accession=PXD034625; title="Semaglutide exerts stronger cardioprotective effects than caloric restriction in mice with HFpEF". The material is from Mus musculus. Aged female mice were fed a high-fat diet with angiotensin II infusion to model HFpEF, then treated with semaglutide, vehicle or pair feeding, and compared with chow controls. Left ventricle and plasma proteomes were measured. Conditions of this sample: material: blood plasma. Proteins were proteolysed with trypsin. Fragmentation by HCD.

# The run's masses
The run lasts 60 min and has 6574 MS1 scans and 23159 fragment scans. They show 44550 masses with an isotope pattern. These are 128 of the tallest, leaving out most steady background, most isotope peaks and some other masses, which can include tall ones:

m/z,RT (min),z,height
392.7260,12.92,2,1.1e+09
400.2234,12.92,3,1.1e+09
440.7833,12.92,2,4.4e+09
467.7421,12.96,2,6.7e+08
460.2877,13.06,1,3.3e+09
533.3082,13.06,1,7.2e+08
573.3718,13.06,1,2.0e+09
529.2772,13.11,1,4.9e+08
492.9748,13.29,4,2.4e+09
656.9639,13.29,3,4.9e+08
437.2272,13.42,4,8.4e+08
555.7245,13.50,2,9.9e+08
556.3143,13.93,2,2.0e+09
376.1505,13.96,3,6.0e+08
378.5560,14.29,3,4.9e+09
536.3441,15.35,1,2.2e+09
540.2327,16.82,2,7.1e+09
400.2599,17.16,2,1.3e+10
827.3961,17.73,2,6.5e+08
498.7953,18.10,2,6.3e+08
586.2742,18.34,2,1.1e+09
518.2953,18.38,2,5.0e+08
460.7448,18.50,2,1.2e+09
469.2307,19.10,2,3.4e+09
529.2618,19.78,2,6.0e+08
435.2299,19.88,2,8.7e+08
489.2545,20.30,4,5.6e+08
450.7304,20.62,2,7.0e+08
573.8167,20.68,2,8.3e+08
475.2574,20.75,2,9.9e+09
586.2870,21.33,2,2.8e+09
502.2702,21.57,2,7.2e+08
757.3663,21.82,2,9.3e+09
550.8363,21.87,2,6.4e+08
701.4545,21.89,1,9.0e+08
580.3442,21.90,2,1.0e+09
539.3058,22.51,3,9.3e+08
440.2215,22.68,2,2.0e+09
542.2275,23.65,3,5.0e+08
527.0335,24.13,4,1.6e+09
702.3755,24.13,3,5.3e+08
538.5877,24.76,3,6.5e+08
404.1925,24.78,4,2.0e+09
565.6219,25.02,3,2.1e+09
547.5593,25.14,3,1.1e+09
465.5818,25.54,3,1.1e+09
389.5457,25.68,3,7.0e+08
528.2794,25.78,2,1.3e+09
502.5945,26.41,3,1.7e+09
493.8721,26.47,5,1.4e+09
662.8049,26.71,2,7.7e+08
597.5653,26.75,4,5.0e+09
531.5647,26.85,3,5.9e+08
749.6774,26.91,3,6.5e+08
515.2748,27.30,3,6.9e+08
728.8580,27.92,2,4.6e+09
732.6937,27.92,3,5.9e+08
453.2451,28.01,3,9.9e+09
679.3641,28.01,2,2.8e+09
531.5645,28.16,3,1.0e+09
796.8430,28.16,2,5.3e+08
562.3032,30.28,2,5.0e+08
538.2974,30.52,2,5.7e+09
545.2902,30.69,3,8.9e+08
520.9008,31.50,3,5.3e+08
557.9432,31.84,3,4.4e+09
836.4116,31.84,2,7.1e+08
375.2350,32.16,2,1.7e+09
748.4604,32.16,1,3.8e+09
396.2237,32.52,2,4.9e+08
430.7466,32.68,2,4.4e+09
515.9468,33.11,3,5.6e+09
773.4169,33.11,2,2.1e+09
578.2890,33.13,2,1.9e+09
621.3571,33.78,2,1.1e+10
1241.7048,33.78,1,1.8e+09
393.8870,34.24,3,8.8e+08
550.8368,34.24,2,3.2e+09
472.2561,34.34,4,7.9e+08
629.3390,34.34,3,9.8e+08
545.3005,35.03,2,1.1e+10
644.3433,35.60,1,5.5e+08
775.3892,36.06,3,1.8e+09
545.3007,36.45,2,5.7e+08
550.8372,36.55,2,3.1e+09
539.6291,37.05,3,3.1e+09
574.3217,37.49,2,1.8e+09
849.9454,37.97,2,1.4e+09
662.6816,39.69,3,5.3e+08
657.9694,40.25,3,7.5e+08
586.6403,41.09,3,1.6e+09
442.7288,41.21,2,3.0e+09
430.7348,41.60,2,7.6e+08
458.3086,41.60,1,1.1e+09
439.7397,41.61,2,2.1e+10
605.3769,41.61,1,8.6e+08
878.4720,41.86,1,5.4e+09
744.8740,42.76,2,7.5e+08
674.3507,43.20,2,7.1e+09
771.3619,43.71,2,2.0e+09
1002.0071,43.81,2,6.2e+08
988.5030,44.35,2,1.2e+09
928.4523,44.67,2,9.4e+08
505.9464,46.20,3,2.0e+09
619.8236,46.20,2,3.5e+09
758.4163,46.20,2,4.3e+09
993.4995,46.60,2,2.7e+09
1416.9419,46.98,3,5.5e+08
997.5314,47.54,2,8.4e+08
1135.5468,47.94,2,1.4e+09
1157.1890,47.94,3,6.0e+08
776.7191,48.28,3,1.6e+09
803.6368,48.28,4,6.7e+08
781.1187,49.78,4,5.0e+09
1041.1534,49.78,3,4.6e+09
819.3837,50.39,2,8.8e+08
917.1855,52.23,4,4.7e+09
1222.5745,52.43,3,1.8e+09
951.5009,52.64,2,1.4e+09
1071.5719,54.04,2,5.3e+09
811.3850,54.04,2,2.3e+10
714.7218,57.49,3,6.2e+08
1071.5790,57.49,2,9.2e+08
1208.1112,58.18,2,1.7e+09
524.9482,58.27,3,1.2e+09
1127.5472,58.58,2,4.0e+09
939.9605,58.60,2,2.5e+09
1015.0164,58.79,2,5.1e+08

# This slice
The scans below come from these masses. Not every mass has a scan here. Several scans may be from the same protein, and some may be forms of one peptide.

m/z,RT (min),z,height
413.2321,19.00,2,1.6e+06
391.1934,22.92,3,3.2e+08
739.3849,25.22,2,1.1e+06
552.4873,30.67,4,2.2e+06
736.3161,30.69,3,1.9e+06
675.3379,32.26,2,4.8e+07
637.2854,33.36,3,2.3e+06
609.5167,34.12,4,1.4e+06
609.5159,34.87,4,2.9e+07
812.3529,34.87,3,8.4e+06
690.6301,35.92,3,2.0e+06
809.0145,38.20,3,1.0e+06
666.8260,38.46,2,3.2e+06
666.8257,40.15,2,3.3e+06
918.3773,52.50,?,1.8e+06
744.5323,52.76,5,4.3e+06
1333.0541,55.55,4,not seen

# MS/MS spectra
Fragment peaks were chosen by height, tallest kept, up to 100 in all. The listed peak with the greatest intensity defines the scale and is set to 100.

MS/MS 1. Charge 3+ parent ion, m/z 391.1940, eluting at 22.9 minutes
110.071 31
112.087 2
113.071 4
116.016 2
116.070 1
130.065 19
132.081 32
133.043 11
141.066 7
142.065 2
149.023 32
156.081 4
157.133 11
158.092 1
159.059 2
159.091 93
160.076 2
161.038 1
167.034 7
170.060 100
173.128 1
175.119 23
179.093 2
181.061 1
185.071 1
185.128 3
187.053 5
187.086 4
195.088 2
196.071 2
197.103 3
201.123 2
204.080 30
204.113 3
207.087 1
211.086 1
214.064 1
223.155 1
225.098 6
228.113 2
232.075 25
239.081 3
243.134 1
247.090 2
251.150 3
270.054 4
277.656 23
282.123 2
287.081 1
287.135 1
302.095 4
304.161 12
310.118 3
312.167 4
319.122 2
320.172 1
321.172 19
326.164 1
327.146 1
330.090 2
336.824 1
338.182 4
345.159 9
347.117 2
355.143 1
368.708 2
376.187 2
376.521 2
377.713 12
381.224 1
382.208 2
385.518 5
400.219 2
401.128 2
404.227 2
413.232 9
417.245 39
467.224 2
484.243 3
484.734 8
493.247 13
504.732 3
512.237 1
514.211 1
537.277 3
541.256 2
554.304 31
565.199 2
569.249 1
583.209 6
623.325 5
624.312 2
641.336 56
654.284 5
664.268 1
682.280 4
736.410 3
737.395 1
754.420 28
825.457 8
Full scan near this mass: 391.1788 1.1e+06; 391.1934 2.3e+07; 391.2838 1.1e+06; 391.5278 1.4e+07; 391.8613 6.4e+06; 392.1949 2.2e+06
Fragment ions:
  110.071 imm(H)
  112.087 imm(R-NH3)
  133.043 imm(C(cam))
  157.133 AL-CO internal
  158.092 y1-NH3
  159.091 imm(W)
  173.128 LS-CO internal
  175.119 y1
  185.128 AL internal
  197.103 SH-CO internal
  201.123 LS internal
  204.080 C[+57.0215]A-CO internal
  207.087 SH-H2O internal
  223.155 HL-CO internal
  225.098 SH internal
  232.075 C[+57.0215]A internal
  243.134 LE internal
  251.150 HL internal
  277.656 y4++
  287.135 y2-NH3
  304.161 y2
  312.167 y5-H2O++
  319.122 a2
  320.172 LSH-H2O internal
  321.172 y5++
  338.182 LSH internal
  345.159 C[+57.0215]AL internal
  347.117 b2
  368.708 y6-H2O++
  377.713 y6++
  385.518 precursor-NH3+++
  400.219 y3-NH3
  404.227 y7-H2O++
  413.232 y7++
  417.245 y3
  467.224 SHLE internal
  484.243 y8-H2O++
  484.734 y8-NH3++
  493.247 y8++
  537.277 y4-NH3
  554.304 y4
  623.325 y5-H2O
  624.312 y5-NH3
  641.336 y5
  736.410 y6-H2O
  737.395 y6-NH3
  754.420 y6
  825.457 y7
Possible peptides:
1. WC[+57.0215]ALSHLER 0.99
Source protein: Serotransferrin (Tf, Q921I1)

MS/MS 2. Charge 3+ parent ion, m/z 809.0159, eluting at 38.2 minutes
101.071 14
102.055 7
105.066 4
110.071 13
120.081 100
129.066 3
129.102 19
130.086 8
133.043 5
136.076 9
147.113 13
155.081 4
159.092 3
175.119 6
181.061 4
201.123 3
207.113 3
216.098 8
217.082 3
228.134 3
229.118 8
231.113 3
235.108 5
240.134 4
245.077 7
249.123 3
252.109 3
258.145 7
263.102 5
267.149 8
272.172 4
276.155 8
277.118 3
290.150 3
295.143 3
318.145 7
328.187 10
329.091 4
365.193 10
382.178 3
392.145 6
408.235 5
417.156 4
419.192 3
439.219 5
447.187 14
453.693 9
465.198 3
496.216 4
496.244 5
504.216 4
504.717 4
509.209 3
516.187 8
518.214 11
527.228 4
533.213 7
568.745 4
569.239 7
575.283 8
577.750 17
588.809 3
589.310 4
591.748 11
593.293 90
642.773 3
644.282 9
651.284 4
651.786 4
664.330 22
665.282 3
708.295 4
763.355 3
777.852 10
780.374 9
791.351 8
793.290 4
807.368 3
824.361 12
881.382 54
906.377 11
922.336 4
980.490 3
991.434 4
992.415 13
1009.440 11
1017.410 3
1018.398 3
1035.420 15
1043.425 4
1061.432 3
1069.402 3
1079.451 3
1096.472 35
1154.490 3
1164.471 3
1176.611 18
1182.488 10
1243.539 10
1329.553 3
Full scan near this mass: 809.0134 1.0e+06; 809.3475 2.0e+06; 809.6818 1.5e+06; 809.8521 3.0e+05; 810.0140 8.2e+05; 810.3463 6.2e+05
Fragment ions:
  101.071 imm(Q)
  102.055 imm(E)
  110.071 imm(H)
  120.081 imm(F)
  129.102 y1-H2O
  130.086 y1-NH3
  133.043 imm(C(cam))
  136.076 imm(Y)
  147.113 y1
  155.081 PG internal
  207.113 FS-CO internal
  216.098 SQ internal
  217.082 DE-CO internal
  228.134 b2
  235.108 FS internal
  245.077 DE internal
  249.123 EF-CO internal
  252.109 NH internal
  258.145 y2-H2O
  263.102 FD internal
  267.149 FF-CO internal
  276.155 y2
  277.118 EF internal
  295.143 FF internal
  318.145 PGY internal
  365.193 b3
  382.178 FFS internal
  392.145 FDE internal
  417.156 HC[+47.9847]K internal
  439.219 y3
  447.187 PGYE internal
  453.693 b7++
  496.216 y9-H2O++
  496.244 y4
  509.209 b8-H2O++
  516.187 b4
  518.214 b8++
  575.283 y5-H2O
  591.748 b9++
  593.293 y5
  644.282 b5
  664.330 y6
  665.282 b10++
  763.355 a6
  791.351 b6
  824.361 y7
  881.382 y8
  906.377 b7
  991.434 y9-H2O
  992.415 y9-NH3
  1009.440 y9
  1017.410 b8-H2O
  1018.398 b8-NH3
  1035.420 b8
  1079.451 y10-NH3
  1096.472 y10
  1154.490 a9
  1164.471 b9-H2O
  1182.488 b9
  1243.539 y11
  1329.553 b10
Possible peptides:
1. INHC[+47.9847]KFDEFFSQGC[+57.0215]APGYEK 0.85
2. none of these 0.15
Source protein: Serotransferrin (Tf, Q921I1)

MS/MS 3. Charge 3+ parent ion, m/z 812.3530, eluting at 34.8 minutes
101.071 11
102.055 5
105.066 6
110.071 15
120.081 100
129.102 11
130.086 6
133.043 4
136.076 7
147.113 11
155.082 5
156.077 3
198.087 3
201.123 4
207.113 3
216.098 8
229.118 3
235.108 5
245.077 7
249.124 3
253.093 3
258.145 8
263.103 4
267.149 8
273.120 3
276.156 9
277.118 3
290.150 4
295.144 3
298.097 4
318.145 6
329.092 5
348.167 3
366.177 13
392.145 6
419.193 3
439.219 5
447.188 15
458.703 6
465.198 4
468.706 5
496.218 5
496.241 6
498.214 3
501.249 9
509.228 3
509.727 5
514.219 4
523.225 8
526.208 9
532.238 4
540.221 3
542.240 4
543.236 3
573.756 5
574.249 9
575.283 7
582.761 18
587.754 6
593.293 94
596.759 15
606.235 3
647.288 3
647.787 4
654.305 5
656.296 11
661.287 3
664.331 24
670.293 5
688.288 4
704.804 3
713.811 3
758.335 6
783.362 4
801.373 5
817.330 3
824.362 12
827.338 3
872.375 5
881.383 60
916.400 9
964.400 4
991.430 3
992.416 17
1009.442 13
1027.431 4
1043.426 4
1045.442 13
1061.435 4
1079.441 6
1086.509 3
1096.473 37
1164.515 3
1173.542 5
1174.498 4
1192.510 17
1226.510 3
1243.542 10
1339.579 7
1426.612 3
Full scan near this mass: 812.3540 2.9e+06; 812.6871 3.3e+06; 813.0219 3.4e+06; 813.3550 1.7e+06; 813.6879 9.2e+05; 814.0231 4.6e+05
Compared with scan 2, this peptide measures about 10.01 Da heavier. Shared peaks include scan 2's y4, y5, y6, y7, y8, y9, y10 and y11. Shifted by that mass, divided by the ion's charge: that scan's b4 to 526.208, b5 to 654.305, b6 to 801.373, b7 to 916.400, b7++ to 458.703.
Fragment ions:
  101.071 imm(Q)
  102.055 imm(E)
  110.071 imm(H)
  120.081 imm(F)
  129.102 y1-H2O
  130.086 y1-NH3
  133.043 imm(C(cam))
  136.076 imm(Y)
  147.113 y1
  155.082 PG internal
  198.087 SQ-H2O internal
  201.123 a2
  207.113 FS-CO internal
  216.098 SQ internal
  229.118 b2
  235.108 FS internal
  245.077 DE internal
  249.124 EF-CO internal
  253.093 N[+0.9840]H internal
  258.145 y2-H2O
  263.103 FD internal
  267.149 FF-CO internal
  273.120 SQG internal
  276.156 y2
  277.118 EF internal
  295.144 FF internal
  298.097 HC[+57.0215] internal
  318.145 PGY internal
  348.167 b3-H2O
  366.177 b3
  392.145 FDE internal
  439.219 y3
  447.188 PGYE internal
  458.703 b7++
  496.218 y9-H2O++
  496.241 y4
  498.214 a4
  514.219 b8-H2O++
  523.225 b8++
  526.208 b4
  575.283 y5-H2O
  587.754 b9-H2O++
  593.293 y5
  596.759 b9++
  654.305 b5
  661.287 b10-H2O++
  664.331 y6
  670.293 b10++
  704.804 b11-H2O++
  713.811 b11++
  783.362 b6-H2O
  801.373 b6
  824.362 y7
  881.383 y8
  916.400 b7
  991.430 y9-H2O
  992.416 y9-NH3
  1009.442 y9
  1027.431 b8-H2O
  1045.442 b8
  1079.441 y10-NH3
  1096.473 y10
  1164.515 a9
  1174.498 b9-H2O
  1192.510 b9
  1226.510 y11-NH3
  1243.542 y11
  1339.579 b10
  1426.612 b11
Possible peptides:
1. IN[+0.9840]HC[+57.0215]KFDEFFSQGC[+57.0215]APGYEK 0.98
Source protein: Serotransferrin (Tf, Q921I1)

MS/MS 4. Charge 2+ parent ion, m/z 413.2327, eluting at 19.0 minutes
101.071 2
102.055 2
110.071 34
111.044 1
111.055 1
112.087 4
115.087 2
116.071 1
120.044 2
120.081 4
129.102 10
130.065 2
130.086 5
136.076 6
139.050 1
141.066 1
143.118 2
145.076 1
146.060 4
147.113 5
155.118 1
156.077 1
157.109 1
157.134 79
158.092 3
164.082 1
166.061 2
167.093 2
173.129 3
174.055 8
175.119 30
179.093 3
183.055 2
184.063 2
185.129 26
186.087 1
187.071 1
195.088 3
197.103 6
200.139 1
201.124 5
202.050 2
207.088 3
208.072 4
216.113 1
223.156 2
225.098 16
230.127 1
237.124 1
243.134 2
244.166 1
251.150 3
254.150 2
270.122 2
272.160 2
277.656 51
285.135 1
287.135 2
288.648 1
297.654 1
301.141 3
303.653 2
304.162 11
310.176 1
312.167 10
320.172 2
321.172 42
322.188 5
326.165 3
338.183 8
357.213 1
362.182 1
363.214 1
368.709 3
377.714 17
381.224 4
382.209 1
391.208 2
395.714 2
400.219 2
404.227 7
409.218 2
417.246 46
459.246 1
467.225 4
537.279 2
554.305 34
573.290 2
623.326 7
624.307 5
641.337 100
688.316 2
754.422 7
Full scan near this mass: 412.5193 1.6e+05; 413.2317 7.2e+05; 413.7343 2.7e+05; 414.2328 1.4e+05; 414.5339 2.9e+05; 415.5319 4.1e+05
Relative to scan 1, the neutral mass is about 346.11 Da lighter. Shared peaks include scan 1's y2, y3, y4, y4++, y5, y5++, y6 and y6++.
Fragment ions:
  102.055 imm(E)
  110.071 imm(H)
  112.087 imm(R-NH3)
  157.109 y1-H2O
  157.134 a2
  158.092 y1-NH3
  173.129 LS-CO internal
  175.119 y1
  185.129 b2
  197.103 SH-CO internal
  201.124 LS internal
  207.088 SH-H2O internal
  223.156 HL-CO internal
  225.098 SH internal
  243.134 LE internal
  244.166 a3
  251.150 HL internal
  254.150 b3-H2O
  272.160 b3
  277.656 y4++
  287.135 y2-NH3
  304.162 y2
  312.167 y5-H2O++
  320.172 LSH-H2O internal
  321.172 y5++
  338.183 LSH internal
  368.709 y6-H2O++
  377.714 y6++
  381.224 a4
  391.208 b4-H2O
  400.219 y3-NH3
  404.227 precursor-H2O++
  409.218 b4
  417.246 y3
  467.225 SHLE internal
  537.279 y4-NH3
  554.305 y4
  623.326 y5-H2O
  624.307 y5-NH3
  641.337 y5
  754.422 y6
Possible peptides:
1. ALSHLER 0.99
Source protein: Serotransferrin (Tf, Q921I1)

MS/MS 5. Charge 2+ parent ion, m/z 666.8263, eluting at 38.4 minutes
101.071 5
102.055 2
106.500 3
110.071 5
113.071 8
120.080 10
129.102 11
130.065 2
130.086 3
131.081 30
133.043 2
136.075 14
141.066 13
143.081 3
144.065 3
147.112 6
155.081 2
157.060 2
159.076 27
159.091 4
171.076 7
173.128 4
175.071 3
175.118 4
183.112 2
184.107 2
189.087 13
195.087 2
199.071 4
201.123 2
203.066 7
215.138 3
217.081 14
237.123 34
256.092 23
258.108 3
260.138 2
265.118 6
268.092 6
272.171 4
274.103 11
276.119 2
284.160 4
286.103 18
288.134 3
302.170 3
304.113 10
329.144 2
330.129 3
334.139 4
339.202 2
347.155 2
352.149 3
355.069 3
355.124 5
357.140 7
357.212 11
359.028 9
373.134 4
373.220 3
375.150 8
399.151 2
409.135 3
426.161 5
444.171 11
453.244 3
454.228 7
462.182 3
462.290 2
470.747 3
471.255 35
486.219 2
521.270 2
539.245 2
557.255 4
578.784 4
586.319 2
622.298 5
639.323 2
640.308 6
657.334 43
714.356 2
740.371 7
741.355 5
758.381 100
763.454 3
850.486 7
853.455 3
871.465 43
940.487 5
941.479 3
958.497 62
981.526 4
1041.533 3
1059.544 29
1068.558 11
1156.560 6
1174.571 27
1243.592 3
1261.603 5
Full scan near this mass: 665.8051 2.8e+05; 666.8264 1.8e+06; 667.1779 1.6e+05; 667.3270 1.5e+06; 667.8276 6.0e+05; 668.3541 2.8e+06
Fragment ions:
  129.102 y1-H2O
  130.086 y1-NH3
  131.081 a2
  141.066 b2-H2O
  147.112 y1
  159.076 b2
  159.091 imm(W)
  171.076 TS-H2O internal
  173.128 SI-CO internal
  175.071 SD-CO internal
  183.112 SI-H2O internal
  189.087 TS internal
  199.071 DT-H2O internal
  201.123 SI internal
  203.066 SD internal
  215.138 IT internal
  217.081 DT internal
  256.092 b3-H2O
  260.138 TW-CO internal
  274.103 b3
  284.160 TSI-H2O internal
  286.103 SDT-H2O internal
  288.134 TW internal
  302.170 TSI internal
  304.113 SDT internal
  339.202 y3-H2O
  347.155 a4
  357.140 b4-H2O
  357.212 y3
  375.150 b4
  444.171 b5-H2O
  453.244 y4-H2O
  454.228 y4-NH3
  462.182 b5
  470.747 y8-H2O++
  471.255 y4
  521.270 y9-H2O++
  557.255 b6-H2O
  578.784 y10-H2O++
  622.298 y11-H2O++
  640.308 y5-NH3
  657.334 y5
  740.371 y6-H2O
  741.355 y6-NH3
  758.381 y6
  853.455 y7-H2O
  871.465 y7
  940.487 y8-H2O
  941.479 y8-NH3
  958.497 y8
  1041.533 y9-H2O
  1059.544 y9
  1156.560 y10-H2O
  1174.571 y10
  1243.592 y11-H2O
  1261.603 y11
Possible peptides:
1. ASDTSITWNN[-17.0265]LK 0.70
2. ASDTSITWN[-17.0265]NLK 0.05
3. none of these 0.25
Source protein: Serotransferrin (Tf, Q921I1), if the peptide is right

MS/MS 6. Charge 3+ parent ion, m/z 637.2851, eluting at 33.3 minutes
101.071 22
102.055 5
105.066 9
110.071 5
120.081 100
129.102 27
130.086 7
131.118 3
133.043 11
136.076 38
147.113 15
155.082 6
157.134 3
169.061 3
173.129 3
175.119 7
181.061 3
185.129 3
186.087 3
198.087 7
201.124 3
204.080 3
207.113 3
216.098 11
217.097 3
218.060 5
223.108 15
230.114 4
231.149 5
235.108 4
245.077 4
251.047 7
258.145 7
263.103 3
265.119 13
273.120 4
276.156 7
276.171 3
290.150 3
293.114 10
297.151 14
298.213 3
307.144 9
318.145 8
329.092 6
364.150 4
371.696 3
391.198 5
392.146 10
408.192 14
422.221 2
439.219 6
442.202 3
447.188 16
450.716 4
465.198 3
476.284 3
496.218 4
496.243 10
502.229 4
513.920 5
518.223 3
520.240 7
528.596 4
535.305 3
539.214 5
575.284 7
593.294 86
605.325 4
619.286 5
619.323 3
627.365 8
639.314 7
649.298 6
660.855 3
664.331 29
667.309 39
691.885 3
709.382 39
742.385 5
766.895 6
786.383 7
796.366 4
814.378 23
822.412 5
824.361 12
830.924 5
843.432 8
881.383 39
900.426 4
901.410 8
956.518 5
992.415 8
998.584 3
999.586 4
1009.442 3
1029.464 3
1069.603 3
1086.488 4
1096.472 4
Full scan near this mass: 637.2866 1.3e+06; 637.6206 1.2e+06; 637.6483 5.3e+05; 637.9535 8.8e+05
Compared with scan 2, this peptide measures about 515.19 Da lighter. Shared peaks include that scan's y3, y4, y5, y6, y7, y8, y9 and y10. Moved by the same mass: that scan's b8 to 520.240 (b4 here), b9 to 667.309 (b5 here), b10 to 814.378 (b6 here).
Fragment ions:
  101.071 imm(Q)
  102.055 imm(E)
  120.081 imm(F)
  129.102 y1-H2O
  130.086 y1-NH3
  133.043 imm(C(cam))
  136.076 imm(Y)
  147.113 y1
  155.082 PG internal
  186.087 QG internal
  198.087 SQ-H2O internal
  207.113 FS-CO internal
  216.098 SQ internal
  217.097 FS-H2O internal
  218.060 GC[+57.0215] internal
  235.108 FS internal
  245.077 DE internal
  258.145 y2-H2O
  263.103 FD internal
  265.119 YE-CO internal
  273.120 SQG internal
  276.156 y2
  276.171 b2
  293.114 YE internal
  297.151 y5++
  318.145 PGY internal
  391.198 b3
  392.146 FDE internal
  439.219 y3
  442.202 b7-H2O++
  447.188 PGYE internal
  496.218 y9-H2O++
  496.243 y4
  502.229 b4-H2O
  520.240 b4
  539.214 FDEF internal
  575.284 y5-H2O
  593.294 y5
  639.314 a5
  649.298 b5-H2O
  664.331 y6
  667.309 b5
  786.383 a6
  796.366 b6-H2O
  814.378 b6
  824.361 y7
  881.383 y8
  901.410 b7
  992.415 y9-NH3
  1009.442 y9
  1029.464 b8
  1086.488 b9
  1096.472 y10
Possible peptides:
1. KFDEFFSQGC[+57.0215]APGYEK 0.99
Source protein: Serotransferrin (Tf, Q921I1)

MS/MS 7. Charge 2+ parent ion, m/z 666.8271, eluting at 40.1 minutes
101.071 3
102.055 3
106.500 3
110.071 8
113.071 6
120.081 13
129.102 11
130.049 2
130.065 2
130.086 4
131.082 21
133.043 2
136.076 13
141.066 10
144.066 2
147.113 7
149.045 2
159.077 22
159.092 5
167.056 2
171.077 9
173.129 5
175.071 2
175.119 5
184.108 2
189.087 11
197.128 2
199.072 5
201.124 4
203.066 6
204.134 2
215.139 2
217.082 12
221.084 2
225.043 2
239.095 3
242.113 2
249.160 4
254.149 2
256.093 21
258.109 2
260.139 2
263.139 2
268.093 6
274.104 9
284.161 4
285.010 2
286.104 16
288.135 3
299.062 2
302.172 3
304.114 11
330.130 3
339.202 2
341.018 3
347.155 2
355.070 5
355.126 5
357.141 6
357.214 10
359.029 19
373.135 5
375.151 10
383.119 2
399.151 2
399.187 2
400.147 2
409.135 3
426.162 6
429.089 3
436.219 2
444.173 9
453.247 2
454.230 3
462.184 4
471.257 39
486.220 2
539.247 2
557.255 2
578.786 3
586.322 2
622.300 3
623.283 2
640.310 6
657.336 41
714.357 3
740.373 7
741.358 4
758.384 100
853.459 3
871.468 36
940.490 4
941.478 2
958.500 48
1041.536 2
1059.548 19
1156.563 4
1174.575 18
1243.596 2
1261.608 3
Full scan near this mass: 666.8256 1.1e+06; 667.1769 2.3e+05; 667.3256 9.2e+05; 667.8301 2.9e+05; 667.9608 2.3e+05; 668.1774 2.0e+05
Fragment ions:
  129.102 y1-H2O
  130.086 y1-NH3
  131.082 a2
  141.066 b2-H2O
  147.113 y1
  159.077 b2
  159.092 imm(W)
  171.077 TS-H2O internal
  173.129 SI-CO internal
  175.071 SD-CO internal
  189.087 TS internal
  197.128 IT-H2O internal
  199.072 DT-H2O internal
  201.124 SI internal
  203.066 SD internal
  215.139 IT internal
  217.082 DT internal
  256.093 b3-H2O
  260.139 TW-CO internal
  274.104 b3
  284.161 TSI-H2O internal
  286.104 SDT-H2O internal
  288.135 TW internal
  302.172 TSI internal
  304.114 SDT internal
  339.202 y3-H2O
  347.155 a4
  357.141 b4-H2O
  357.214 y3
  375.151 b4
  444.173 b5-H2O
  453.247 y4-H2O
  454.230 y4-NH3
  462.184 b5
  471.257 y4
  557.255 b6-H2O
  578.786 y10-H2O++
  622.300 y11-H2O++
  640.310 y5-NH3
  657.336 y5
  740.373 y6-H2O
  741.358 y6-NH3
  758.384 y6
  853.459 y7-H2O
  871.468 y7
  940.490 y8-H2O
  941.478 y8-NH3
  958.500 y8
  1041.536 y9-H2O
  1059.548 y9
  1156.563 y10-H2O
  1174.575 y10
  1243.596 y11-H2O
  1261.608 y11
Possible peptides:
1. ASDTSITWNN[-17.0265]LK 0.70
2. none of these 0.30
Source protein: Serotransferrin (Tf, Q921I1), if the peptide is right

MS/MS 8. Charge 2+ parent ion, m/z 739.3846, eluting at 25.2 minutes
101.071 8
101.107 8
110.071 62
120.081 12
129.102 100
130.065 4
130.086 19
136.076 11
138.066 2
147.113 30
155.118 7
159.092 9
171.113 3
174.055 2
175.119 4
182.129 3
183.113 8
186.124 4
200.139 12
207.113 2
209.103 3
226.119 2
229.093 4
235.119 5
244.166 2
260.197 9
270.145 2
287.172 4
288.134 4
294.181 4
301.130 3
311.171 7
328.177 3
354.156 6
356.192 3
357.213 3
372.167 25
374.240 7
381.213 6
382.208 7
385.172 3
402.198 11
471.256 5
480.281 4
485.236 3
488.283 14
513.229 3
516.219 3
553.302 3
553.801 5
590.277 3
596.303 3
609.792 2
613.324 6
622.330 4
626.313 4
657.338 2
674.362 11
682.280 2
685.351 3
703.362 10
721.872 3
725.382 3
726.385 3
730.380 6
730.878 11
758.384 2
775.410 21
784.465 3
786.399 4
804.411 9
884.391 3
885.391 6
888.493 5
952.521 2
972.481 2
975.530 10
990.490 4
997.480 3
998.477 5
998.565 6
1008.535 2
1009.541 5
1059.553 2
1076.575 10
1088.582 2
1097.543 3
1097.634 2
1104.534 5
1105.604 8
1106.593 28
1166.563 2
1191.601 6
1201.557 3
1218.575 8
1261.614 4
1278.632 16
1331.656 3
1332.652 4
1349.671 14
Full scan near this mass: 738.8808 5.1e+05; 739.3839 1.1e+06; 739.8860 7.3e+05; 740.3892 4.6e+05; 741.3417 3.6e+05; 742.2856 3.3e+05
Fragment ions:
  101.107 a1
  129.102 y1-H2O
  130.086 y1-NH3
  147.113 y1
  159.092 imm(W)
  182.129 b2-H2O
  183.113 b2-NH3
  200.139 b2
  229.093 NN internal
  260.197 y2
  270.145 b3-NH3
  287.172 b3
  288.134 TW internal
  301.130 WN internal
  357.213 y3-NH3
  374.240 y3
  385.172 b4-NH3
  402.198 b4
  471.256 y4-NH3
  485.236 b5-H2O
  488.283 y4
  516.219 TWNN internal
  590.277 b6
  596.303 y10++
  609.792 b11++
  657.338 y5-NH3
  674.362 y5
  685.351 b7-H2O
  703.362 b7
  730.380 precursor-H2O++
  730.878 precursor-NH3++
  758.384 y6-NH3
  775.410 y6
  786.399 b8-H2O
  804.411 b8
  888.493 y7
  972.481 b9-H2O
  975.530 y8
  990.490 b9
  1059.553 y9-NH3
  1076.575 y9
  1104.534 b10
  1191.601 y10
  1201.557 b11-NH3
  1218.575 b11
  1261.614 y11-NH3
  1278.632 y11
  1331.656 b12
  1332.652 y12-NH3
  1349.671 y12
Possible peptides:
1. KASDTSITWNNLK 0.99
Source protein: Serotransferrin (Tf, Q921I1)

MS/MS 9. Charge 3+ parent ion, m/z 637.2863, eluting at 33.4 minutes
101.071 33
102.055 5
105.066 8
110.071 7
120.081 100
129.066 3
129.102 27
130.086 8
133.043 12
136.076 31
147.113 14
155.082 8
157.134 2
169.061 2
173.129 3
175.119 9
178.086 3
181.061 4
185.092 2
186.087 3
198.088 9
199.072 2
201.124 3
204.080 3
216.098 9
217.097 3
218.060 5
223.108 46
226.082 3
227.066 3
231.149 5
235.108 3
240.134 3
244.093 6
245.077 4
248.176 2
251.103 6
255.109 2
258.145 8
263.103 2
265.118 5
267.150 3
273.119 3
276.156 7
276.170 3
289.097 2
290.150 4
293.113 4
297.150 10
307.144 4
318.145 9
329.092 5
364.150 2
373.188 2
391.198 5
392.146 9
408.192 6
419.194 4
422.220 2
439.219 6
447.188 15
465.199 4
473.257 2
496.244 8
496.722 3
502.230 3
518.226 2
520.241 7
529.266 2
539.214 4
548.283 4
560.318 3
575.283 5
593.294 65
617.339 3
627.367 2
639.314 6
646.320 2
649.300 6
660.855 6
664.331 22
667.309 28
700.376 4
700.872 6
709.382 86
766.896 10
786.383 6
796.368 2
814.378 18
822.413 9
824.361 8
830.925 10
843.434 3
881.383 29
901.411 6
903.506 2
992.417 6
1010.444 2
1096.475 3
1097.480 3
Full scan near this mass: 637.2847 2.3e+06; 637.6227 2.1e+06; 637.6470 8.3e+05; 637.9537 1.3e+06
Same precursor as scan 6 and at about the same time. The peaks in common include that scan's y3, y4, y5, y5++, y6, y7, y8 and y10.
Fragment ions:
  101.071 imm(Q)
  102.055 imm(E)
  120.081 imm(F)
  129.102 y1-H2O
  130.086 y1-NH3
  133.043 imm(C(cam))
  136.076 imm(Y)
  147.113 y1
  155.082 PG internal
  186.087 QG internal
  198.088 SQ-H2O internal
  216.098 SQ internal
  217.097 FS-H2O internal
  218.060 GC[+57.0215] internal
  227.066 DE-H2O internal
  235.108 FS internal
  245.077 DE internal
  248.176 a2
  255.109 SQG-H2O internal
  258.145 y2-H2O
  263.103 FD internal
  265.118 YE-CO internal
  273.119 SQG internal
  276.156 y2
  276.170 b2
  289.097 GC[+57.0215]A internal
  293.113 YE internal
  297.150 y5++
  318.145 PGY internal
  373.188 b3-H2O
  391.198 b3
  392.146 FDE internal
  439.219 y3
  447.188 PGYE internal
  496.244 y4
  502.230 b4-H2O
  520.241 b4
  539.214 FDEF internal
  575.283 y5-H2O
  593.294 y5
  639.314 a5
  646.320 y6-H2O
  649.300 b5-H2O
  664.331 y6
  667.309 b5
  786.383 a6
  796.368 b6-H2O
  814.378 b6
  824.361 y7
  881.383 y8
  901.411 b7
  992.417 y9-NH3
  1096.475 y10
  1097.480 y10 M+1
Possible peptides:
1. KFDEFFSQGC[+57.0215]APGYEK 0.99
Source protein: Serotransferrin (Tf, Q921I1)

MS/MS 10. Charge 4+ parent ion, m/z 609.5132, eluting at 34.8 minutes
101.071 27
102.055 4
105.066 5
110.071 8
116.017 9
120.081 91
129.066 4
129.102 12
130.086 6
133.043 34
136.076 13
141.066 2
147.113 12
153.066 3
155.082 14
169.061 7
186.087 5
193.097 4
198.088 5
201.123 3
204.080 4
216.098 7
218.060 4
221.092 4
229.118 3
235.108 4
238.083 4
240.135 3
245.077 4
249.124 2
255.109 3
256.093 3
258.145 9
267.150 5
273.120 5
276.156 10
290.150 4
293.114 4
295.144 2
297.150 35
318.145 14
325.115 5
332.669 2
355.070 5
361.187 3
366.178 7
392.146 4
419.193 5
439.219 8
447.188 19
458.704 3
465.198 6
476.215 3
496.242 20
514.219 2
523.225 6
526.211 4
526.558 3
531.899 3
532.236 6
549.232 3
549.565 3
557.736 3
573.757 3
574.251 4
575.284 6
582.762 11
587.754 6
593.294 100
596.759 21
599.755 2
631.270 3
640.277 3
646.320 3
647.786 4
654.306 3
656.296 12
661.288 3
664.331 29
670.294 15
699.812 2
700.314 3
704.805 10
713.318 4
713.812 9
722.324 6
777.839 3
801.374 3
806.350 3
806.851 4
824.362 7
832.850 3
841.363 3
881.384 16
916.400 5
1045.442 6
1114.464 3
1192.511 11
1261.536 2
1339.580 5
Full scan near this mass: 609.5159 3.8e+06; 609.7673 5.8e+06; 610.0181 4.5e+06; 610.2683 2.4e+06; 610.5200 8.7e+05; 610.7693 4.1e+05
Same neutral mass as scan 3, in a different charge state and at about the same time. Shared peaks include scan 3's y1, y2, y3, y4, y5, y6, y7 and y8.
Fragment ions:
  101.071 imm(Q)
  102.055 imm(E)
  110.071 imm(H)
  120.081 imm(F)
  129.102 y1-H2O
  130.086 y1-NH3
  133.043 imm(C(cam))
  136.076 imm(Y)
  147.113 y1
  155.082 PG internal
  186.087 QG internal
  193.097 GY-CO internal
  198.088 SQ-H2O internal
  201.123 a2
  216.098 SQ internal
  218.060 GC[+57.0215] internal
  221.092 GY internal
  229.118 b2
  235.108 FS internal
  245.077 DE internal
  255.109 SQG-H2O internal
  258.145 y2-H2O
  267.150 FF-CO internal
  273.120 SQG internal
  276.156 y2
  293.114 YE internal
  295.144 FF internal
  297.150 y5++
  318.145 PGY internal
  332.669 y6++
  366.178 b3
  392.146 FDE internal
  439.219 y3
  447.188 PGYE internal
  458.704 b7++
  496.242 y4
  514.219 b8-H2O++
  523.225 b8++
  526.211 b4
  575.284 y5-H2O
  587.754 b9-H2O++
  593.294 y5
  596.759 b9++
  646.320 y6-H2O
  654.306 b5
  661.288 b10-H2O++
  664.331 y6
  670.294 b10++
  704.805 b11-H2O++
  713.812 b11++
  777.839 b12++
  801.374 b6
  806.350 b13++
  806.851 b13++ M+1
  824.362 y7
  881.384 y8
  916.400 b7
  1045.442 b8
  1192.511 b9
  1339.580 b10
Possible peptides:
1. IN[+0.9840]HC[+57.0215]KFDEFFSQGC[+57.0215]APGYEK 0.90
Source protein: Serotransferrin (Tf, Q921I1)

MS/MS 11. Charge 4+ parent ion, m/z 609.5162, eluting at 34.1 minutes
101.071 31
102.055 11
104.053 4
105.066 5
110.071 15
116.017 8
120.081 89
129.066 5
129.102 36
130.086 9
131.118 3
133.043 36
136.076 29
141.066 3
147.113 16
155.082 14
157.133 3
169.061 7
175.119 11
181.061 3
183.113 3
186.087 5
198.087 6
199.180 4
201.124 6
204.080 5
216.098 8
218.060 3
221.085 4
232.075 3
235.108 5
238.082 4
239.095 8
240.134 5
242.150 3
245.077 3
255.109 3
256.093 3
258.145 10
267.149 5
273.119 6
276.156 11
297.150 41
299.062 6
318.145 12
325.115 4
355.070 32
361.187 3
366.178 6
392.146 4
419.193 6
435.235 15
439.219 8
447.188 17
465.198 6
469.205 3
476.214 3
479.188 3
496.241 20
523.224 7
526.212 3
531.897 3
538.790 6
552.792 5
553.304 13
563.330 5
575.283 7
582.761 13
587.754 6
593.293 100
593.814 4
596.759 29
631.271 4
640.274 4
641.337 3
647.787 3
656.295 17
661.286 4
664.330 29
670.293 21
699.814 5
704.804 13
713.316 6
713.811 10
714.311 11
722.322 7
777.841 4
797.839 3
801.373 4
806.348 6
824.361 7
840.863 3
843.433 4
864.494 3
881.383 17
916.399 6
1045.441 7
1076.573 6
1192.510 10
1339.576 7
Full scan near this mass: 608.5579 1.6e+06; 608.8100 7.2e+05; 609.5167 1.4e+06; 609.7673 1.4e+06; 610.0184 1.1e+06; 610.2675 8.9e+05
The same neutral mass as scan 3, in a different charge state. The peaks in common include that scan's y1, y2, y3, y4, y5, y6, y7 and y8.
Fragment ions:
  101.071 imm(Q)
  102.055 imm(E)
  110.071 imm(H)
  120.081 imm(F)
  129.102 y1-H2O
  130.086 y1-NH3
  133.043 imm(C(cam))
  136.076 imm(Y)
  147.113 y1
  155.082 PG internal
  186.087 QG internal
  198.087 SQ-H2O internal
  201.124 a2
  204.080 C[+57.0215]A-CO internal
  216.098 SQ internal
  218.060 GC[+57.0215] internal
  232.075 C[+57.0215]A internal
  235.108 FS internal
  245.077 DE internal
  255.109 SQG-H2O internal
  258.145 y2-H2O
  273.119 SQG internal
  276.156 y2
  297.150 y5++
  318.145 PGY internal
  366.178 b3
  392.146 FDE internal
  439.219 y3
  447.188 PGYE internal
  476.214 b11+++
  496.241 y4
  523.224 b8++
  526.212 b4
  575.283 y5-H2O
  587.754 b9-H2O++
  593.293 y5
  596.759 b9++
  661.286 b10-H2O++
  664.330 y6
  670.293 b10++
  704.804 b11-H2O++
  713.811 b11++
  714.311 b11++ M+1
  777.841 b12++
  797.839 b13-NH3++
  801.373 b6
  806.348 b13++
  824.361 y7
  881.383 y8
  916.399 b7
  1045.441 b8
  1192.510 b9
  1339.576 b10
Possible peptides:
1. IN[+0.9840]HC[+57.0215]KFDEFFSQGC[+57.0215]APGYEK 0.95
Source protein: Serotransferrin (Tf, Q921I1)

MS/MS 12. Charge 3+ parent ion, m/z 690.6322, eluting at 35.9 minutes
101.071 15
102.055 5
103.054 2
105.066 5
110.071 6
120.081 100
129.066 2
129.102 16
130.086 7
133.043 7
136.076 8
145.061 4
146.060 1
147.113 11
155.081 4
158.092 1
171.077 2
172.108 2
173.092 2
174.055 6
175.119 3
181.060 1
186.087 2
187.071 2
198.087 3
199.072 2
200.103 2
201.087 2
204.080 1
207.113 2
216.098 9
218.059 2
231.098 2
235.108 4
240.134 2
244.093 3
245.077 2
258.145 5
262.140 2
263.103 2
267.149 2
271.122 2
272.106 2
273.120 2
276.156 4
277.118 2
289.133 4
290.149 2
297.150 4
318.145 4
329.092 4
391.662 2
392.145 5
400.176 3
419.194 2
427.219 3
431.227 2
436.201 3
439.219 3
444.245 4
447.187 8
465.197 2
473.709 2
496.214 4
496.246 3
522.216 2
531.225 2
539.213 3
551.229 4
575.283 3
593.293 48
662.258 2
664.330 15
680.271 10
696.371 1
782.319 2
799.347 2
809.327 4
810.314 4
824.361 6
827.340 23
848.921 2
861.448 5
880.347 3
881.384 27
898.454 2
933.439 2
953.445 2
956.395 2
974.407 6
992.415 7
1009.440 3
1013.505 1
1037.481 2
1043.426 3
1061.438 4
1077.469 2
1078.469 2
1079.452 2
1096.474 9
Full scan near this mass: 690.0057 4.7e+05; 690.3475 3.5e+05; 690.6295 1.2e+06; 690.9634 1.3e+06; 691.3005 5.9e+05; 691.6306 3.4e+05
Compared with scan 9, the neutral mass is about 160.04 Da heavier. Recurring here: that scan's y3, y4, y5, y5++, y6, y7, y8 and y10. Shifted by that mass: scan 9's b2 to 436.201 (b3 here), b3 to 551.229 (b4 here), b4 to 680.271 (b5 here), b5 to 827.340 (b6 here), b6 to 974.407 (b7 here).
Fragment ions:
  101.071 imm(Q)
  102.055 imm(E)
  120.081 imm(F)
  129.102 y1-H2O
  130.086 y1-NH3
  133.043 a1
  136.076 imm(Y)
  147.113 y1
  155.081 PG internal
  158.092 QG-CO internal
  186.087 QG internal
  198.087 SQ-H2O internal
  207.113 FS-CO internal
  216.098 SQ internal
  218.059 GC[+57.0215] internal
  235.108 FS internal
  245.077 DE internal
  258.145 y2-H2O
  263.103 FD internal
  271.122 b2-H2O
  272.106 b2-NH3
  273.120 SQG internal
  276.156 y2
  277.118 EF internal
  289.133 b2
  297.150 y5++
  318.145 PGY internal
  392.145 FDE internal
  436.201 b3
  439.219 y3
  447.187 PGYE internal
  496.214 y9-H2O++
  496.246 y4
  522.216 b8-H2O++
  531.225 b8++
  539.213 FDEF internal
  551.229 b4
  575.283 y5-H2O
  593.293 y5
  662.258 b5-H2O
  664.330 y6
  680.271 b5
  799.347 a6
  809.327 b6-H2O
  810.314 b6-NH3
  824.361 y7
  827.340 b6
  881.384 y8
  956.395 b7-H2O
  974.407 b7
  992.415 y9-NH3
  1009.440 y9
  1043.426 b8-H2O
  1061.438 b8
  1078.469 y10-H2O
  1079.452 y10-NH3
  1096.474 y10
Possible peptides:
1. C[+57.0215]KFDEFFSQGC[+57.0215]APGYEK 0.99
Source protein: Serotransferrin (Tf, Q921I1)

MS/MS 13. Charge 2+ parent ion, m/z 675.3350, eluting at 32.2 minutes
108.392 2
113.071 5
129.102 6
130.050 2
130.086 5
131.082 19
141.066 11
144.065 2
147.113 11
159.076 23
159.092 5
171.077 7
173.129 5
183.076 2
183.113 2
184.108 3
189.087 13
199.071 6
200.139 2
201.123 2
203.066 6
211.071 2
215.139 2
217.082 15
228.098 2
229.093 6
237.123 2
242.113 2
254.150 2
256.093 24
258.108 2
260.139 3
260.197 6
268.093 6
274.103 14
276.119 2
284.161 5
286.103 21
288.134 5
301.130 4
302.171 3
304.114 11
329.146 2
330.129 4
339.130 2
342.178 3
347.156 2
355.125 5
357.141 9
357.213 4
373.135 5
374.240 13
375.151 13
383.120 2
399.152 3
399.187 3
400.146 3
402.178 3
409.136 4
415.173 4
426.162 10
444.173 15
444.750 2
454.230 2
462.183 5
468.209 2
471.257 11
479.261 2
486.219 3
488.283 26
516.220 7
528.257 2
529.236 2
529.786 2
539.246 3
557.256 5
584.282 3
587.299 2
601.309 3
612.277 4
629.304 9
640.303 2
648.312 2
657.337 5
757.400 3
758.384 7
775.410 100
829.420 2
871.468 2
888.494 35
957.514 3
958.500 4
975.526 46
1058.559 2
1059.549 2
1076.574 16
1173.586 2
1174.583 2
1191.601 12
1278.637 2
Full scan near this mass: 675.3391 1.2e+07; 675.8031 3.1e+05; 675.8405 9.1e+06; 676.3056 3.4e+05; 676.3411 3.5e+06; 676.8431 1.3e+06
Against scan 8, the neutral mass is about 128.10 Da lighter. Recurring here: that scan's y3, y4, y6, y7, y8, y9, y10 and y11. Moved by the same mass: scan 8's b3 to 159.076 (b2 here), b4 to 274.103 (b3 here), b6 to 462.183 (b5 here).
Fragment ions:
  129.102 y1-H2O
  130.086 y1-NH3
  131.082 a2
  141.066 b2-H2O
  147.113 y1
  159.076 b2
  159.092 imm(W)
  171.077 TS-H2O internal
  173.129 SI-CO internal
  183.113 SI-H2O internal
  189.087 TS internal
  199.071 DT-H2O internal
  201.123 SI internal
  203.066 SD internal
  215.139 IT internal
  217.082 DT internal
  229.093 NN internal
  256.093 b3-H2O
  260.139 TW-CO internal
  260.197 y2
  274.103 b3
  284.161 TSI-H2O internal
  286.103 SDT-H2O internal
  288.134 TW internal
  301.130 WN internal
  302.171 TSI internal
  304.114 SDT internal
  342.178 NNL internal
  347.156 a4
  357.141 b4-H2O
  357.213 y3-NH3
  374.240 y3
  375.151 b4
  402.178 TWN internal
  415.173 WNN internal
  444.173 b5-H2O
  444.750 y7++
  462.183 b5
  471.257 y4-NH3
  479.261 y8-H2O++
  488.283 y4
  516.220 TWNN internal
  528.257 WNNL internal
  529.786 y9-H2O++
  557.256 b6-H2O
  587.299 y10-H2O++
  657.337 y5-NH3
  757.400 y6-H2O
  758.384 y6-NH3
  775.410 y6
  871.468 y7-NH3
  888.494 y7
  957.514 y8-H2O
  958.500 y8-NH3
  975.526 y8
  1058.559 y9-H2O
  1059.549 y9-NH3
  1076.574 y9
  1173.586 y10-H2O
  1174.583 y10-NH3
  1191.601 y10
  1278.637 y11
Possible peptides:
1. ASDTSITWNNLK 0.90
Source protein: Serotransferrin (Tf, Q921I1)

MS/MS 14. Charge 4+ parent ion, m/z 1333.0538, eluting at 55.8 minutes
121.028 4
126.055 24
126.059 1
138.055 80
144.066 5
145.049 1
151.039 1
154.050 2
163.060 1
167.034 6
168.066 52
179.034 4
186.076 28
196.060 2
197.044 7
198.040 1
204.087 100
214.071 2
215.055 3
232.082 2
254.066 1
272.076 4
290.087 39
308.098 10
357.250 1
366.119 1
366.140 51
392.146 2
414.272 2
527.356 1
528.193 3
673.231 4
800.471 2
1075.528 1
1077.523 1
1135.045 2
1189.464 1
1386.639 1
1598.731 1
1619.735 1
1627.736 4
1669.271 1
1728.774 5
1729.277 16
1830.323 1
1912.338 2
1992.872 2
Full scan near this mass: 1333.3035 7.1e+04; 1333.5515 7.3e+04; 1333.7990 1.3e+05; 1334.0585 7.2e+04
Fragment ions:
  138.055 HexNAc fragment
  144.066 HexNAc fragment
  168.066 HexNAc-2H2O
  186.076 HexNAc-H2O
  204.087 HexNAc
  290.087 NeuGc-H2O
  308.098 NeuGc
  357.250 y3
  366.140 HexHexNAc
  392.146 b3
  414.272 y4
  527.356 y5
  528.193 Hex2HexNAc
  800.471 y7
  1075.528 y9
  1189.464 b10
  1728.774 Y1++
  1729.277 Y1++ M+1
  1830.323 Y2++
Possible peptides:
1. FDEFFSQGC[+57.0215]APGYEKN[+2074.7094]STLC[+57.0215]DLC[+57.0215]IGPLK at M+1 0.90
Source protein: Serotransferrin (Tf, Q921I1)

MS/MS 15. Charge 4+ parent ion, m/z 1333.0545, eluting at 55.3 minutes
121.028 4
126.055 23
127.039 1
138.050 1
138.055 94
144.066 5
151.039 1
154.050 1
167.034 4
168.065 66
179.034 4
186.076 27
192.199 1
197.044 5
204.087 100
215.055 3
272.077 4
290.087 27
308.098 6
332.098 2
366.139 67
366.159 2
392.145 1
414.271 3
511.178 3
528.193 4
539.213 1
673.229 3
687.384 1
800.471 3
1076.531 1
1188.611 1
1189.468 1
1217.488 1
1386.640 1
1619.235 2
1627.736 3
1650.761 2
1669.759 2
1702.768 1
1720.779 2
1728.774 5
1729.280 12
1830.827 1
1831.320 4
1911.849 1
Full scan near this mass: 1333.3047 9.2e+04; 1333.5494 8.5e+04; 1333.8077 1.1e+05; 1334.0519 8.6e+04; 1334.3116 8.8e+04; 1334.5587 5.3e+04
Fragment ions: no assignments
Possible peptides: no peptide assigned

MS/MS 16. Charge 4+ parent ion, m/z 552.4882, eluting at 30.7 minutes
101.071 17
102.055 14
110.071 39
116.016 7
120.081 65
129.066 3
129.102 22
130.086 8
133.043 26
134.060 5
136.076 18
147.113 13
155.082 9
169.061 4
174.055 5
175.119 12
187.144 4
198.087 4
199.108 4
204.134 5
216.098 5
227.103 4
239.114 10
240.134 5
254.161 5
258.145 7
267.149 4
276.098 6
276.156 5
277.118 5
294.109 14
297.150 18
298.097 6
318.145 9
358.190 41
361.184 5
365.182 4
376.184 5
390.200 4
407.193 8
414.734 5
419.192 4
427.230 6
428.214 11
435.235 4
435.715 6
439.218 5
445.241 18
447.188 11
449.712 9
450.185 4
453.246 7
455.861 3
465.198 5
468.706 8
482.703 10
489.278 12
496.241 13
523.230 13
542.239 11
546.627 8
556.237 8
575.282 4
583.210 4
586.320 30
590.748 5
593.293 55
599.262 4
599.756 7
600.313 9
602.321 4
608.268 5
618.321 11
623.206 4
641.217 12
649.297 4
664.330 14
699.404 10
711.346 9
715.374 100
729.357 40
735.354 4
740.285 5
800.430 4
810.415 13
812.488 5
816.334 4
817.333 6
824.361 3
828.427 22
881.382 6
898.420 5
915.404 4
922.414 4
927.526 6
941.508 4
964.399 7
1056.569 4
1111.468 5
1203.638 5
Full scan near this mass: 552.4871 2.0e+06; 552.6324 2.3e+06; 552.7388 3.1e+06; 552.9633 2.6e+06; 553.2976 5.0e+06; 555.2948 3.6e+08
Compared with scan 12, the neutral mass is about 137.05 Da heavier. Recurring here: that scan's y2, y3, y4, y5, y5++, y6, y7 and y8. Moved by the same mass, divided by the ion's charge: that scan's b5 to 817.333 (b6 here), b6 to 964.399 (b7 here), b7 to 1111.468 (b8 here), b8++ to 599.756 (b9++ here).
Fragment ions:
  101.071 imm(Q)
  102.055 imm(E)
  110.071 imm(H)
  120.081 imm(F)
  129.102 y1-H2O
  130.086 y1-NH3
  133.043 imm(C(cam))
  136.076 imm(Y)
  147.113 y1
  258.145 y2-H2O
  276.156 y2
  297.150 y5++
  298.097 b2
  318.145 PGY internal
  439.218 y3
  447.188 PGYE internal
  482.703 b7++
  496.241 y4
  556.237 b8++
  575.282 y5-H2O
  590.748 b9-H2O++
  593.293 y5
  599.756 b9++
  664.330 y6
  817.333 b6
  824.361 y7
  881.382 y8
  964.399 b7
  1111.468 b8
Possible peptides:
1. HC[+57.0215]KFDEFFSQGC[+57.0215]APGYEK 0.99
Source protein: Serotransferrin (Tf, Q921I1)

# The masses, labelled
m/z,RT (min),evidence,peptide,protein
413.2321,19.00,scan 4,ALSHLER,Tf
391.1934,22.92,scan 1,WC[+57.0215]ALSHLER,Tf
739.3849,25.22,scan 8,KASDTSITWNNLK,Tf
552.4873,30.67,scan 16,HC[+57.0215]KFDEFFSQGC[+57.0215]APGYEK,Tf
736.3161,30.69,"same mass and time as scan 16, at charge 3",HC[+57.0215]KFDEFFSQGC[+57.0215]APGYEK,Tf
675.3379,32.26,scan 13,ASDTSITWNNLK,Tf
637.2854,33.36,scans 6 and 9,KFDEFFSQGC[+57.0215]APGYEK,Tf
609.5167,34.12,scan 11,IN[+0.9840]HC[+57.0215]KFDEFFSQGC[+57.0215]APGYEK,Tf
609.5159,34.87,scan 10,IN[+0.9840]HC[+57.0215]KFDEFFSQGC[+57.0215]APGYEK,Tf
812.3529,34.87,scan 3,IN[+0.9840]HC[+57.0215]KFDEFFSQGC[+57.0215]APGYEK,Tf
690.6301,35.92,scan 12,C[+57.0215]KFDEFFSQGC[+57.0215]APGYEK,Tf
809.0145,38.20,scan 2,INHC[+47.9847]KFDEFFSQGC[+57.0215]APGYEK,Tf
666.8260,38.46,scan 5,ASDTSITWNN[-17.0265]LK (uncertain),"Tf, if the peptide is right"
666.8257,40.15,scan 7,ASDTSITWNN[-17.0265]LK (uncertain),"Tf, if the peptide is right"
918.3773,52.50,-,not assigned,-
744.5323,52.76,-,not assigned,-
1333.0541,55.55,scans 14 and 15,FDEFFSQGC[+57.0215]APGYEKN[+2074.7094]STLC[+57.0215]DLC[+57.0215]IGPLK at M+1,Tf

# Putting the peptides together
- Scans 1, 2, 3, 4, 6, 8, 9, 10, 11, 12, 13, 14 and 16: 9 peptides of Serotransferrin (Tf, Q921I1). These scans cover residues 362-370, 455-467 and 493-525 of its 697 residues. Scans 5 and 7 may belong here too.